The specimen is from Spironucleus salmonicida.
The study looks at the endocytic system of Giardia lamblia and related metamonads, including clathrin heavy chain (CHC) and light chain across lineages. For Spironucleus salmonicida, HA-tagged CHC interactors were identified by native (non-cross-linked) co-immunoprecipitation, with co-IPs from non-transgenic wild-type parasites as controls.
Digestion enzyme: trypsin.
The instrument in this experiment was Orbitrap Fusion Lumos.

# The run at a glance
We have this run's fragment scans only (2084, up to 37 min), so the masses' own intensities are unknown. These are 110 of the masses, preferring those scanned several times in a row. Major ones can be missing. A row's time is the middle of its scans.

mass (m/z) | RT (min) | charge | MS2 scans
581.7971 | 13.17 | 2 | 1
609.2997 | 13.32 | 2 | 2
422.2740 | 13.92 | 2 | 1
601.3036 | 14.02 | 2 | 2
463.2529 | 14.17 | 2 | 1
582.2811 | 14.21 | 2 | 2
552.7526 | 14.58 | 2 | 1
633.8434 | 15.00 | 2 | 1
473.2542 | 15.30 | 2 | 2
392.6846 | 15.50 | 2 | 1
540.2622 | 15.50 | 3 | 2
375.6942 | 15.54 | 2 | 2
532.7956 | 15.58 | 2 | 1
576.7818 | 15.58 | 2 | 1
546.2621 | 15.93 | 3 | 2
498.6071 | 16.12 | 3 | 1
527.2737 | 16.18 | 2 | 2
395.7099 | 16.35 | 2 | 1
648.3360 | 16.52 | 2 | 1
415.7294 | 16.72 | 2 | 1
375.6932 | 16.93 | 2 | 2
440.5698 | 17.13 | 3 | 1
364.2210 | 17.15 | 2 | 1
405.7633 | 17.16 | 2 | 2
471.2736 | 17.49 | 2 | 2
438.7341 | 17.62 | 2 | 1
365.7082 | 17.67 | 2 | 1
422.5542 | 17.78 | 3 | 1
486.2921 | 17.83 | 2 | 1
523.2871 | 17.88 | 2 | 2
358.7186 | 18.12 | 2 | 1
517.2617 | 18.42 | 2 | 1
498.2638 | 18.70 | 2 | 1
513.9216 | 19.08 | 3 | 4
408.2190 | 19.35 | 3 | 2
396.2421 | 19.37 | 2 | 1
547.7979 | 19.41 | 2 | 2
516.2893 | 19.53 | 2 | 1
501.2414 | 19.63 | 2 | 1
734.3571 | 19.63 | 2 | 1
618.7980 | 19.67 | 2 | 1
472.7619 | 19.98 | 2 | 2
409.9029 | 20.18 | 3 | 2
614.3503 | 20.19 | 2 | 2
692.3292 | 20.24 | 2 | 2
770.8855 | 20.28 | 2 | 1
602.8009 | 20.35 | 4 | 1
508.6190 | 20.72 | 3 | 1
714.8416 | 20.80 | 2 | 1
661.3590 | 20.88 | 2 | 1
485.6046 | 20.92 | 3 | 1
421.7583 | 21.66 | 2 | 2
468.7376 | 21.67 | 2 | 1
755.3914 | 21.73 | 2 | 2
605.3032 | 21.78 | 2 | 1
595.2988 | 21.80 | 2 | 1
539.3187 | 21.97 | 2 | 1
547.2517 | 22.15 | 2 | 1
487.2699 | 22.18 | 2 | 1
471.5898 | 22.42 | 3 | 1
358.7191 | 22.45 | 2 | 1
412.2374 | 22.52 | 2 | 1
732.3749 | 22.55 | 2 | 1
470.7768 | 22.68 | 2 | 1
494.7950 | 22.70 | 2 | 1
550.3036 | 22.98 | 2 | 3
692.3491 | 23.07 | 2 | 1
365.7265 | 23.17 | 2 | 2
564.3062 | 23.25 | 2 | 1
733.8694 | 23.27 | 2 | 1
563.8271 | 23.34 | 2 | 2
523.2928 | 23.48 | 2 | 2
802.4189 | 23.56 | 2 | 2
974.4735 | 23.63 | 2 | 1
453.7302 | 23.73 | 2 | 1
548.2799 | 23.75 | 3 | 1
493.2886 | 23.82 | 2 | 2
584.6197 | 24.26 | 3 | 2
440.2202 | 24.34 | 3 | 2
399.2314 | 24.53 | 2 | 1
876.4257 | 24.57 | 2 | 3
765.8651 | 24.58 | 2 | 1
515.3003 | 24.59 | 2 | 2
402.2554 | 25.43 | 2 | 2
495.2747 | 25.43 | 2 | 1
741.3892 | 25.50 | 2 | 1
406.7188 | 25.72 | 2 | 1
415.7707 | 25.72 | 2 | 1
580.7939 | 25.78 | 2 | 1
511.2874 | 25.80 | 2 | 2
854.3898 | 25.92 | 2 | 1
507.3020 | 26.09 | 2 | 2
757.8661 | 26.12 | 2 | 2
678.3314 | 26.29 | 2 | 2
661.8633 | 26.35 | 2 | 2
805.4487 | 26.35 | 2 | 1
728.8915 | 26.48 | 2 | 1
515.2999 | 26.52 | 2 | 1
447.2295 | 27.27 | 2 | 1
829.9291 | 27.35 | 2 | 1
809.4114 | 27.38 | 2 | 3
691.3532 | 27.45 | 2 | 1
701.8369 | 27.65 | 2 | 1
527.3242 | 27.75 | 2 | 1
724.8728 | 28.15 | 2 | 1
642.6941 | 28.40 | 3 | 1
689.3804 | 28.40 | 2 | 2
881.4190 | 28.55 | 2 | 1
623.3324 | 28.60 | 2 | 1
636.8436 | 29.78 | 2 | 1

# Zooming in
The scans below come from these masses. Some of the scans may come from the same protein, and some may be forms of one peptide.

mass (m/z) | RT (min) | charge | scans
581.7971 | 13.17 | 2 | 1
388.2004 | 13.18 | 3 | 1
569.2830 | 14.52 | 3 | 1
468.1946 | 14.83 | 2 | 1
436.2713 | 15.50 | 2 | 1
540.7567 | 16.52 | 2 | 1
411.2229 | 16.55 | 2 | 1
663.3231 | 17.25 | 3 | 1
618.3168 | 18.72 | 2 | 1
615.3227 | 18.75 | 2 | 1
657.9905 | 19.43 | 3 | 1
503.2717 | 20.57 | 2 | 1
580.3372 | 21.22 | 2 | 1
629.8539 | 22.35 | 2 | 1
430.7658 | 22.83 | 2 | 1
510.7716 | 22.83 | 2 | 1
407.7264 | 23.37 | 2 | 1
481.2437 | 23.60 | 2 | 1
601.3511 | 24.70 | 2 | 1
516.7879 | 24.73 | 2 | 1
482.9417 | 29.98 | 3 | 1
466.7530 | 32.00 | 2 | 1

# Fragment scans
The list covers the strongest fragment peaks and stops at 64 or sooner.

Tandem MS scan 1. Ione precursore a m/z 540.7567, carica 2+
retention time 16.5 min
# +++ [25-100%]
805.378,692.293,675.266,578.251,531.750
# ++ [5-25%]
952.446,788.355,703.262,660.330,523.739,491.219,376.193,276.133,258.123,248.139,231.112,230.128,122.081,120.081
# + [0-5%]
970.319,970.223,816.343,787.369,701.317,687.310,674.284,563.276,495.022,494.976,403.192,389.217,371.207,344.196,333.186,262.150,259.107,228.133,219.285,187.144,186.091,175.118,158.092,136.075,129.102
Best match: QFINSDNSR (99%)
Peak assignments: {"Imm-F": 120.081, "y1-NH3": 158.092, "y1": 175.118, "internal-IN": 228.133, "a2": 248.139, "b2-H2O": 258.123, "b2-NH3": 259.107, "y2": 262.150, "b2": 276.133, "b3-H2O": 371.207, "y3": 376.193, "b3": 389.217, "y7(2+)": 403.192, "y4": 491.219, "prec-H2O(2+)": 531.750, "y5": 578.251, "y6-H2O": 674.284, "y6-NH3": 675.266, "b6-H2O": 687.310, "y6": 692.293, "y7-H2O": 787.369, "y7-NH3": 788.355, "y7": 805.378, "y8": 952.446}

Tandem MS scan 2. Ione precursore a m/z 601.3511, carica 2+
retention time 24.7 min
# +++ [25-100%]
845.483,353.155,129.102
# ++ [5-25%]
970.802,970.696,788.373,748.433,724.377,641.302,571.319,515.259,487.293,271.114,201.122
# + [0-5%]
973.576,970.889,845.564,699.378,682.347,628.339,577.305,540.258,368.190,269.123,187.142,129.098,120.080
Best match: unknown

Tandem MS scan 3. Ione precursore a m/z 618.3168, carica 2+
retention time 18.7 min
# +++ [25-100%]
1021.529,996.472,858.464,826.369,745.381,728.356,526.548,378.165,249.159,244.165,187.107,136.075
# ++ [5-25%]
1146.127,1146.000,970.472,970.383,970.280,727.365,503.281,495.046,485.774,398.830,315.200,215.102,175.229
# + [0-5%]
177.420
Best match: DVYLQNSTAPK (99%)
Peak assignments: {"Imm-Y": 136.075, "a2": 187.107, "b2": 215.102, "y2": 244.165, "y3": 315.200, "b3": 378.165, "y5": 503.281, "y7-H2O": 727.365, "y7-NH3": 728.356, "y7": 745.381, "y8": 858.464, "y9": 1021.529}

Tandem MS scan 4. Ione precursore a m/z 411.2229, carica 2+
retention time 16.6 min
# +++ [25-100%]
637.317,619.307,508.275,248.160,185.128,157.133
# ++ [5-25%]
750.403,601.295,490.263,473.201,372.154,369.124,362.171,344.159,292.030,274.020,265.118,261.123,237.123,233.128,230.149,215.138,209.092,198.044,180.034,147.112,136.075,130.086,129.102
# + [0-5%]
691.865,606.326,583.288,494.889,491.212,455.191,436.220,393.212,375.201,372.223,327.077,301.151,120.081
Best match: AIEPYTK (90%)
Peak assignments: {"y1-H2O": 129.102, "y1-NH3": 130.086, "Imm-Y": 136.075, "y1": 147.112, "a2": 157.133, "b2": 185.128, "y2-H2O": 230.149, "internal-PY-CO": 233.128, "internal-YT-CO": 237.123, "y2": 248.160, "internal-PY": 261.123, "internal-YT": 265.118, "internal-PYT-H2O": 344.159, "internal-PYT": 362.171, "b4-H2O": 393.212, "y4-H2O": 490.263, "internal-EPYT": 491.212, "y4": 508.275, "y5-H2O": 619.307, "y5": 637.317, "y6": 750.403}

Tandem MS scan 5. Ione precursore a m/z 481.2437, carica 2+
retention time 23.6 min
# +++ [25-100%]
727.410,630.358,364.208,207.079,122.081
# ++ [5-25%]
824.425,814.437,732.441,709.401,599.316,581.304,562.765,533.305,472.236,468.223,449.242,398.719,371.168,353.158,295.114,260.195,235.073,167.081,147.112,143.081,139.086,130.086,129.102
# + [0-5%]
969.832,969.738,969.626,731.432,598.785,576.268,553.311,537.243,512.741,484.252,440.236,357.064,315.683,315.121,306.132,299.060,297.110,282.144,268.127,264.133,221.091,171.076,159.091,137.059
Best match: M[+15.9949]SPPSWLK (99%)
Peak assignments: {"y1-H2O": 129.102, "y1-NH3": 130.086, "y1": 147.112, "Imm-W": 159.091, "b2-CH4SO": 171.076, "a2": 207.079, "b2": 235.073, "y2": 260.195, "internal-SPP-H2O": 264.133, "b3-CH4SO": 268.127, "internal-SPP": 282.144, "y5(2+)": 315.683, "internal-PSW-H2O": 353.158, "y6(2+)": 364.208, "internal-PSW": 371.168, "y7-H2O(2+)": 398.719, "prec-CH4SO(2+)": 449.242, "internal-PPSW": 468.223, "prec-H2O(2+)": 472.236, "internal-PSWL": 484.252, "y4": 533.305, "internal-PPSWL": 581.304, "y5": 630.358, "y6-H2O": 709.401, "y6": 727.410, "y7": 814.437}

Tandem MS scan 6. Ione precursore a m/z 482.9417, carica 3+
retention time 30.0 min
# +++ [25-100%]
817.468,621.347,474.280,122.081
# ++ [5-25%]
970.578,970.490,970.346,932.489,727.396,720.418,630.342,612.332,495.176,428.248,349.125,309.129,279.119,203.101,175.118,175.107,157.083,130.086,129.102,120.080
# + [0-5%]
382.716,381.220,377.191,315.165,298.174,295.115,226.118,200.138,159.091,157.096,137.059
Best match: TTIAKDPVFWLR (99%)
Peak assignments: {"Imm-F": 120.080, "Imm-W": 159.091, "a2": 175.107, "y1": 175.118, "internal-AK": 200.138, "b2": 203.101, "b3-H2O": 298.174, "internal-AKD": 315.165, "internal-IAKD": 428.248, "y3": 474.280, "b6-H2O": 612.332, "y4": 621.347, "b6": 630.342, "y5": 720.418, "b7": 727.396, "y6": 817.468, "y7": 932.489}

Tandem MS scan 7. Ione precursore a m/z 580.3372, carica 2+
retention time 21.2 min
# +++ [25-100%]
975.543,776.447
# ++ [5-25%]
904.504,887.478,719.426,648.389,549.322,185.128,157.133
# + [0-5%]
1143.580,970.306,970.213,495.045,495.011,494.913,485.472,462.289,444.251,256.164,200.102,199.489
Best match: AIAQGAVSTLTK (99%)
Peak assignments: {"a2": 157.133, "b2": 185.128, "internal-AQ": 200.102, "b3": 256.164, "y4": 462.289, "y5": 549.322, "y6": 648.389, "y7": 719.426, "y8": 776.447, "y9-NH3": 887.478, "y9": 904.504, "y10": 975.543}

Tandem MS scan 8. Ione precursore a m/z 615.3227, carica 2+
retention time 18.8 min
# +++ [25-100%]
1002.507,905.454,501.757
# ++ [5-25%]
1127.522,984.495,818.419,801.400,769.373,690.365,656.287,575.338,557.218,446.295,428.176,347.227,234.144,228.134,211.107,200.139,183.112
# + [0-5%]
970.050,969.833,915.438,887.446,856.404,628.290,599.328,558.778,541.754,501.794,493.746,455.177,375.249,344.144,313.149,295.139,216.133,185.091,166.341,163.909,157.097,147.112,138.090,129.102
Best match: INPSQDEVLSK (99%)
Peak assignments: {"y1-H2O": 129.102, "y1": 147.112, "internal-PS-CO": 157.097, "internal-PS": 185.091, "a2": 200.139, "b2-NH3": 211.107, "y2-H2O": 216.133, "b2": 228.134, "y2": 234.144, "internal-PSQ-H2O": 295.139, "internal-PSQ": 313.149, "internal-DEV": 344.144, "y3": 347.227, "internal-PSQD": 428.176, "y4": 446.295, "y9(2+)": 501.757, "internal-PSQDE": 557.218, "y10(2+)": 558.778, "y5": 575.338, "internal-PSQDEV": 656.287, "y6": 690.365, "y7-NH3": 801.400, "y7": 818.419, "y8-H2O": 887.446, "y8": 905.454, "y9-H2O": 984.495, "y9": 1002.507}

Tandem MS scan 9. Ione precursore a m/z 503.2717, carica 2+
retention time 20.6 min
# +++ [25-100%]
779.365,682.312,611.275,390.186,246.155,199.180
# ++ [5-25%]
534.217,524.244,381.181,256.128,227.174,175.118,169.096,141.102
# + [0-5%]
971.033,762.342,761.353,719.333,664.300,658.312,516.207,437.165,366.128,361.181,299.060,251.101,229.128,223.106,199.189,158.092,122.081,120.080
Best match: LLPASYDAR (99%)
Peak assignments: {"internal-PA-CO": 141.102, "y1-NH3": 158.092, "internal-PA": 169.096, "y1": 175.118, "a2": 199.180, "internal-SY-CO": 223.106, "b2": 227.174, "y2-NH3": 229.128, "y2": 246.155, "internal-SY": 251.101, "internal-PAS": 256.128, "y3": 361.181, "internal-SYD": 366.128, "y7-H2O(2+)": 381.181, "y7(2+)": 390.186, "internal-ASYD": 437.165, "y4": 524.244, "internal-PASYD": 534.217, "y5": 611.275, "y6-H2O": 664.300, "y6": 682.312, "y7-H2O": 761.353, "y7-NH3": 762.342, "y7": 779.365}

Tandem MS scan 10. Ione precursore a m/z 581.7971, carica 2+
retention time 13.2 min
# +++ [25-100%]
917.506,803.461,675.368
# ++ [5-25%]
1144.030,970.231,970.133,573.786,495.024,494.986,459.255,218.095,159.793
Best match: NMNKTEAQVK (90%)
Peak assignments: {"a2": 218.095, "y8(2+)": 459.255, "y6": 675.368, "y7": 803.461, "y8": 917.506}

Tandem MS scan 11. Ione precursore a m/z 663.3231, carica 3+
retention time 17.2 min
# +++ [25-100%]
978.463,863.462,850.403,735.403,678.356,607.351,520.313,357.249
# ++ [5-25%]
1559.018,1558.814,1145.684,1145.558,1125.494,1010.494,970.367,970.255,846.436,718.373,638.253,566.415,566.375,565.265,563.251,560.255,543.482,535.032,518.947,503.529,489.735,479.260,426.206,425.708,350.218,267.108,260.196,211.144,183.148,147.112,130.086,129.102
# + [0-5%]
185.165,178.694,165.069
Best match: IVHEQAGDQM[+15.9949]QQSYPIK (99%)
Peak assignments: {"y1-H2O": 129.102, "y1-NH3": 130.086, "y1": 147.112, "internal-PI-CO": 183.148, "a2": 185.165, "internal-PI": 211.144, "y2": 260.196, "internal-HE": 267.108, "b3": 350.218, "y3": 357.249, "b8(2+)": 425.708, "b4": 479.260, "b9(2+)": 489.735, "y4": 520.313, "b10(2+)": 563.251, "b6": 678.356, "y6-NH3": 718.373, "y6": 735.403, "y7-NH3": 846.436, "b8": 850.403, "y7": 863.462, "b9": 978.463, "y8": 1010.494, "b10": 1125.494}

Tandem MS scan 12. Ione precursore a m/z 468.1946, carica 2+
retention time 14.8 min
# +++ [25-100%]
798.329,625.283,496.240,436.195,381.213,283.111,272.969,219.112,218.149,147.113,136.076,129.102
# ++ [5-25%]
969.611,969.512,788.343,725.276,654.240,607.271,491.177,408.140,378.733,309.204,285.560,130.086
Best match: M[+15.9949]YEDYAK (99%)
Peak assignments: {"y1-H2O": 129.102, "y1-NH3": 130.086, "Imm-Y": 136.076, "y1": 147.113, "y2": 218.149, "a2": 283.111, "y3": 381.213, "internal-YED": 408.140, "prec-CH4SO(2+)": 436.195, "b4-CH4SO": 491.177, "y4": 496.240, "y5-H2O": 607.271, "y5": 625.283, "b5-CH4SO": 654.240, "b6-CH4SO": 725.276, "y6": 788.343}

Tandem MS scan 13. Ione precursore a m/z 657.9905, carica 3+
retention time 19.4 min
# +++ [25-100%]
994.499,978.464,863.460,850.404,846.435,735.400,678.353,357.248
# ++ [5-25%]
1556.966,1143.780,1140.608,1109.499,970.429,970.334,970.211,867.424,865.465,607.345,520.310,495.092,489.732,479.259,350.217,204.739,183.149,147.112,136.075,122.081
Relative to scan 11, the neutral mass is about 16.00 Da lighter. Shared peaks include that scan's b8, b9, b9(2+), y1, y3, y4, y6 and y7. Moved by the same mass: scan 11's b10 to 1109.499, y8 to 994.499.
Best match: IVHEQAGDQMQQSYPIK (99%)
Peak assignments: {"Imm-Y": 136.075, "y1": 147.112, "b3": 350.217, "y3": 357.248, "b4": 479.259, "b9(2+)": 489.732, "y4": 520.310, "y5": 607.345, "b6": 678.353, "y6": 735.400, "y7-NH3": 846.435, "b8": 850.404, "y7": 863.460, "b9": 978.464, "y8": 994.499, "b10": 1109.499}

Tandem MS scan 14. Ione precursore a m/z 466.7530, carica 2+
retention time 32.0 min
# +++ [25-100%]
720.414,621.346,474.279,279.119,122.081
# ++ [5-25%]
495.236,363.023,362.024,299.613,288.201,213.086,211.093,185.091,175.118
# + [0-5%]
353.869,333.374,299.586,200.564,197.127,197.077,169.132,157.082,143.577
Compared with scan 6, the neutral mass is about 514.31 Da lighter. The peaks in common include that scan's y1, y3, y4 and y5. Shifted by that mass: that scan's b7 to 213.086 (b2 here).
Best match: DPVFWLR (99%)
Peak assignments: {"internal-PV-CO": 169.132, "y1": 175.118, "a2": 185.091, "internal-PV": 197.127, "b2": 213.086, "y2": 288.201, "y3": 474.279, "y4": 621.346, "y5": 720.414}

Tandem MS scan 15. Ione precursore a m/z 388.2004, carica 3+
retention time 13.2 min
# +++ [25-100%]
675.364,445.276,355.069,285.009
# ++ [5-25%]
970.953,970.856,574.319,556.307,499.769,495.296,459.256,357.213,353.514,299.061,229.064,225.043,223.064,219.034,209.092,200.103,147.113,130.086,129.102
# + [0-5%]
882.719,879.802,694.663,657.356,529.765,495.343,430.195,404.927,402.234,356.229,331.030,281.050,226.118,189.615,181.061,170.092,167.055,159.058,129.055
Best match: NMNKTEAQVK (99%)
Peak assignments: {"y1-H2O": 129.102, "y1-NH3": 130.086, "y1": 147.113, "b2-NH3": 229.064, "y3-H2O": 356.229, "y3-NH3": 357.213, "y7(2+)": 402.234, "internal-TEAQ": 430.195, "y4": 445.276, "y8(2+)": 459.256, "y5-H2O": 556.307, "y5": 574.319, "y6-H2O": 657.356, "y6": 675.364}

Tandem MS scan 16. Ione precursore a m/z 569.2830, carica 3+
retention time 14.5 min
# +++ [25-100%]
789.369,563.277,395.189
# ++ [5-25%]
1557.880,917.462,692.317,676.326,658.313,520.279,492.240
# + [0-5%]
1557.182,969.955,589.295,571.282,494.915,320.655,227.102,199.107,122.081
Best match: KSASQSSLQPEASTER (90%)
Peak assignments: {"b2-NH3": 199.107, "internal-PE": 227.102, "y7(2+)": 395.189, "y4": 492.240, "y5": 563.277, "b6-H2O": 571.282, "b6": 589.295, "b7-H2O": 658.313, "b7": 676.326, "y6": 692.317, "y7": 789.369, "b9": 917.462}

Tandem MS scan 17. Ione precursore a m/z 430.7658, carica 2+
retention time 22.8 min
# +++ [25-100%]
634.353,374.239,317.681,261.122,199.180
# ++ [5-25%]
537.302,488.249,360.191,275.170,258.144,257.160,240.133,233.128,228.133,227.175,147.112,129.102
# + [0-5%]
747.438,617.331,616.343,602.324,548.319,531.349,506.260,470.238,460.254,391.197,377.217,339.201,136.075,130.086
Best match: LIPYVQK (99%)
Peak assignments: {"y1-H2O": 129.102, "y1-NH3": 130.086, "Imm-Y": 136.075, "y1": 147.112, "a2": 199.180, "b2": 227.175, "internal-VQ": 228.133, "internal-PY-CO": 233.128, "y2-H2O": 257.160, "y2-NH3": 258.144, "internal-PY": 261.122, "y2": 275.170, "y5(2+)": 317.681, "internal-PYV": 360.191, "y3": 374.239, "internal-YVQ": 391.197, "internal-PYVQ": 488.249, "y4": 537.302, "y5-NH3": 617.331, "y5": 634.353, "y6": 747.438}

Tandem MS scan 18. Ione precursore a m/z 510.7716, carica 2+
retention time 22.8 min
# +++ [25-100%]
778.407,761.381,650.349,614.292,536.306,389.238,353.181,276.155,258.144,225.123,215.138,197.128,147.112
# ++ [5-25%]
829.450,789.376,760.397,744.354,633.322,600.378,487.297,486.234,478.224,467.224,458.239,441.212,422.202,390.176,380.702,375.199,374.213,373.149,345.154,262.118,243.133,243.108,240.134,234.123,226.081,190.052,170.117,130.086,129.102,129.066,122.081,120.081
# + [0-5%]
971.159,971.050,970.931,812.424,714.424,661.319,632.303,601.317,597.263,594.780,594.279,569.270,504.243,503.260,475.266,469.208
Best match: EIQNFIEK (99%)
Peak assignments: {"Imm-F": 120.081, "y1-H2O": 129.102, "y1-NH3": 130.086, "y1": 147.112, "a2": 215.138, "b2-H2O": 225.123, "internal-NF-CO": 234.123, "internal-QN": 243.108, "b2": 243.133, "y2-H2O": 258.144, "internal-NF": 262.118, "y2": 276.155, "b3-H2O": 353.181, "internal-NFI": 375.199, "y6-H2O(2+)": 380.702, "y3": 389.238, "internal-QNF": 390.176, "b4-H2O": 467.224, "internal-IQNF": 503.260, "internal-NFIE": 504.243, "y4": 536.306, "b5-H2O": 614.292, "b5": 632.303, "y5-NH3": 633.322, "y5": 650.349, "y6-H2O": 760.397, "y6-NH3": 761.381, "y6": 778.407}

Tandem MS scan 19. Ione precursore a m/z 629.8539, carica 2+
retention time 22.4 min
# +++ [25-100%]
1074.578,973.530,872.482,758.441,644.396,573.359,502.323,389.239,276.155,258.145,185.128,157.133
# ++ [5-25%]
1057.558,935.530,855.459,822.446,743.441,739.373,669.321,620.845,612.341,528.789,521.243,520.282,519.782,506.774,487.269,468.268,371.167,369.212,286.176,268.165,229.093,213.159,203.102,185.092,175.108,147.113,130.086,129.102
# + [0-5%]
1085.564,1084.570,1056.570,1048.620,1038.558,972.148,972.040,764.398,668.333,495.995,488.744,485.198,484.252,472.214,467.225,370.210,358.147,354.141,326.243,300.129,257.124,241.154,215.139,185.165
Best match: ALTTNNAALLEK (99%)
Peak assignments: {"y1-H2O": 129.102, "y1-NH3": 130.086, "y1": 147.113, "a2": 157.133, "internal-TT-CO": 175.108, "internal-TT-H2O": 185.092, "b2": 185.128, "internal-TT": 203.102, "internal-LT": 215.139, "internal-NN": 229.093, "internal-NAA": 257.124, "y2-H2O": 258.145, "b3-H2O": 268.165, "y2": 276.155, "b3": 286.176, "internal-NNA": 300.129, "b4-H2O": 369.212, "internal-NAAL": 370.210, "internal-NNAA": 371.167, "y3": 389.239, "y9(2+)": 487.269, "y4": 502.323, "y10-H2O(2+)": 528.789, "y5": 573.359, "prec-H2O(2+)": 620.845, "y6": 644.396, "b7-H2O": 668.333, "b7-NH3": 669.321, "b8-H2O": 739.373, "y7": 758.441, "y8-NH3": 855.459, "y8": 872.482, "y9": 973.530, "y10-H2O": 1056.570, "y10-NH3": 1057.558, "y10": 1074.578}

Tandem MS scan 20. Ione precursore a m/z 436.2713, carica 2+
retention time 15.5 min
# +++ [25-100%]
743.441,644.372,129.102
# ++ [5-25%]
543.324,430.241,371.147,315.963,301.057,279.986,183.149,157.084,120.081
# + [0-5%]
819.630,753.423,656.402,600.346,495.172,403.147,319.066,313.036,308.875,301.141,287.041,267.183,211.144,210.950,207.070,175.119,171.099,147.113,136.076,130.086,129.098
Best match: KVTITGPR (99%)
Peak assignments: {"y1": 175.119, "b2-NH3": 211.144, "y4": 430.241, "y5": 543.324, "y6": 644.372, "y7": 743.441}

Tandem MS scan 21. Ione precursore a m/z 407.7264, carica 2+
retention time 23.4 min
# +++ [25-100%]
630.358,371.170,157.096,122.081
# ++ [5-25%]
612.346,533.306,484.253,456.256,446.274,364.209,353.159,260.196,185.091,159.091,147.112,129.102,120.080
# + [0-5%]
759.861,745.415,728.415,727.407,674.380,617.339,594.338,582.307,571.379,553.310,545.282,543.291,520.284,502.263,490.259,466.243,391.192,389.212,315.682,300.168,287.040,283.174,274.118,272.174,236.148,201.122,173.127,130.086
Against scan 5, this peptide measures about 147.03 Da lighter. The peaks in common include scan 5's y1, y2, y4, y5, y5(2+), y6 and y6(2+).
Best match: SPPSWLK (99%)
Peak assignments: {"y1-H2O": 129.102, "y1-NH3": 130.086, "y1": 147.112, "a2": 157.096, "Imm-W": 159.091, "b2": 185.091, "y2": 260.196, "internal-WL-CO": 272.174, "internal-SW": 274.118, "internal-WL": 300.168, "y5(2+)": 315.682, "internal-PSW-H2O": 353.159, "y6(2+)": 364.209, "internal-PSW": 371.170, "y3": 446.274, "internal-PSWL": 484.253, "y4": 533.306, "y5-H2O": 612.346, "y5": 630.358, "y6": 727.407}

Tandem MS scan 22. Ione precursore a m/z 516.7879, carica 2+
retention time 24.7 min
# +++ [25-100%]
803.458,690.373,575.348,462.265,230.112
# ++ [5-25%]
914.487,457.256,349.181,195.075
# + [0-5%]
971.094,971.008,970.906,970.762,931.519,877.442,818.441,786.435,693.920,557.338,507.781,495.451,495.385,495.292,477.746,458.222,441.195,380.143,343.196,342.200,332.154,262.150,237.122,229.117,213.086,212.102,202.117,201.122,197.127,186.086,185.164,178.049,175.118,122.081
Best match: TQLDILSSR (99%)
Peak assignments: {"y1": 175.118, "internal-LS": 201.122, "a2": 202.117, "b2-H2O": 212.102, "b2-NH3": 213.086, "internal-LD": 229.117, "b2": 230.112, "y2": 262.150, "y3-NH3": 332.154, "internal-LDI": 342.200, "b3": 343.196, "y3": 349.181, "b4-NH3": 441.195, "y8-H2O(2+)": 457.256, "b4": 458.222, "y4": 462.265, "prec-H2O(2+)": 507.781, "y5-H2O": 557.338, "y5": 575.348, "y6": 690.373, "y7-NH3": 786.435, "y7": 803.458, "y8-NH3": 914.487, "y8": 931.519}

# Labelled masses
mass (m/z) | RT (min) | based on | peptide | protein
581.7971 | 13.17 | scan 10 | NMNKTEAQVK | Uncharacterized protein (A0A9P8RX44)
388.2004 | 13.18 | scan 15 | NMNKTEAQVK | Uncharacterized protein (A0A9P8RX44)
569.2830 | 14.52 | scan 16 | KSASQSSLQPEASTER | Uncharacterized protein (A0A9P8RX44)
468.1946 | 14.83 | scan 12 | M[+15.9949]YEDYAK | Sec61 alpha family protein (V6LCR0)
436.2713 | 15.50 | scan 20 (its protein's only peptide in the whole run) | KVTITGPR | Ribosomal protein L9 (V6LFP1) (rests on one peptide)
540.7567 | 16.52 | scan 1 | QFINSDNSR | Serine/threonine-protein phosphatase (V6LZ66)
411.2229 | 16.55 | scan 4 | AIEPYTK | Sec61 alpha family protein (V6LCR0)
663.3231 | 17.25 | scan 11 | IVHEQAGDQM[+15.9949]QQSYPIK | Sec61 alpha family protein (V6LCR0)
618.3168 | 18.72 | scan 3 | DVYLQNSTAPK | Serine/threonine-protein phosphatase (V6LZ66)
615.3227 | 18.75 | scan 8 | INPSQDEVLSK | Uncharacterized protein (A0A9P8RX44)
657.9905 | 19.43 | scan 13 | IVHEQAGDQMQQSYPIK | Sec61 alpha family protein (V6LCR0)
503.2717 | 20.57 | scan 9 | LLPASYDAR | Aminoacyl-histidine dipeptidase (V6LQ45)
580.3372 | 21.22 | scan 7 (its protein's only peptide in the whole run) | AIAQGAVSTLTK | DinF protein (V6LPL5) (rests on one peptide)
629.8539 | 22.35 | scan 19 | ALTTNNAALLEK | Aminoacyl-histidine dipeptidase (V6LQ45)
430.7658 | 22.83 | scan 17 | LIPYVQK | Sec61 alpha family protein (V6LCR0)
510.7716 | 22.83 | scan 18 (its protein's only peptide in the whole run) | EIQNFIEK | Eukaryotic translation initiation factor 5 (V6LIJ4) (rests on one peptide)
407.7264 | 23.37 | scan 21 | SPPSWLK | Sec61 alpha family protein (V6LCR0)
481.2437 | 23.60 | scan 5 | M[+15.9949]SPPSWLK | Sec61 alpha family protein (V6LCR0)
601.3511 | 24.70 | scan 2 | unassigned | -
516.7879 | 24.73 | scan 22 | TQLDILSSR | Uncharacterized protein (A0A9P8RX44)
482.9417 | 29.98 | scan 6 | TTIAKDPVFWLR | Sec61 alpha family protein (V6LCR0)
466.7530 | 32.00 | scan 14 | DPVFWLR | Sec61 alpha family protein (V6LCR0)

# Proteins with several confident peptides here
- Scans 1 and 3: 2 peptides of Serine/threonine-protein phosphatase (SS50377_10074, V6LZ66). These scans cover residues 414-424 and 429-437 of its 467 residues.
- Scans 4, 5, 6, 11, 12, 13, 14, 17 and 21: 8 peptides of Sec61 alpha family protein (SS50377_18539, V6LCR0). These scans cover residues 1-22, 56-67, 269-285 and 460-466 of its 473 residues.
- Scans 8, 10, 15, 16 and 22: 4 peptides of Uncharacterized protein (SS50377_24725, A0A9P8RX44). These scans cover residues 43-52, 95-114 and 203-218 of its 308 residues.
- Scans 9 and 19: 2 peptides of Aminoacyl-histidine dipeptidase (SS50377_13611, V6LQ45). These scans cover residues 2-13 and 244-252 of its 489 residues.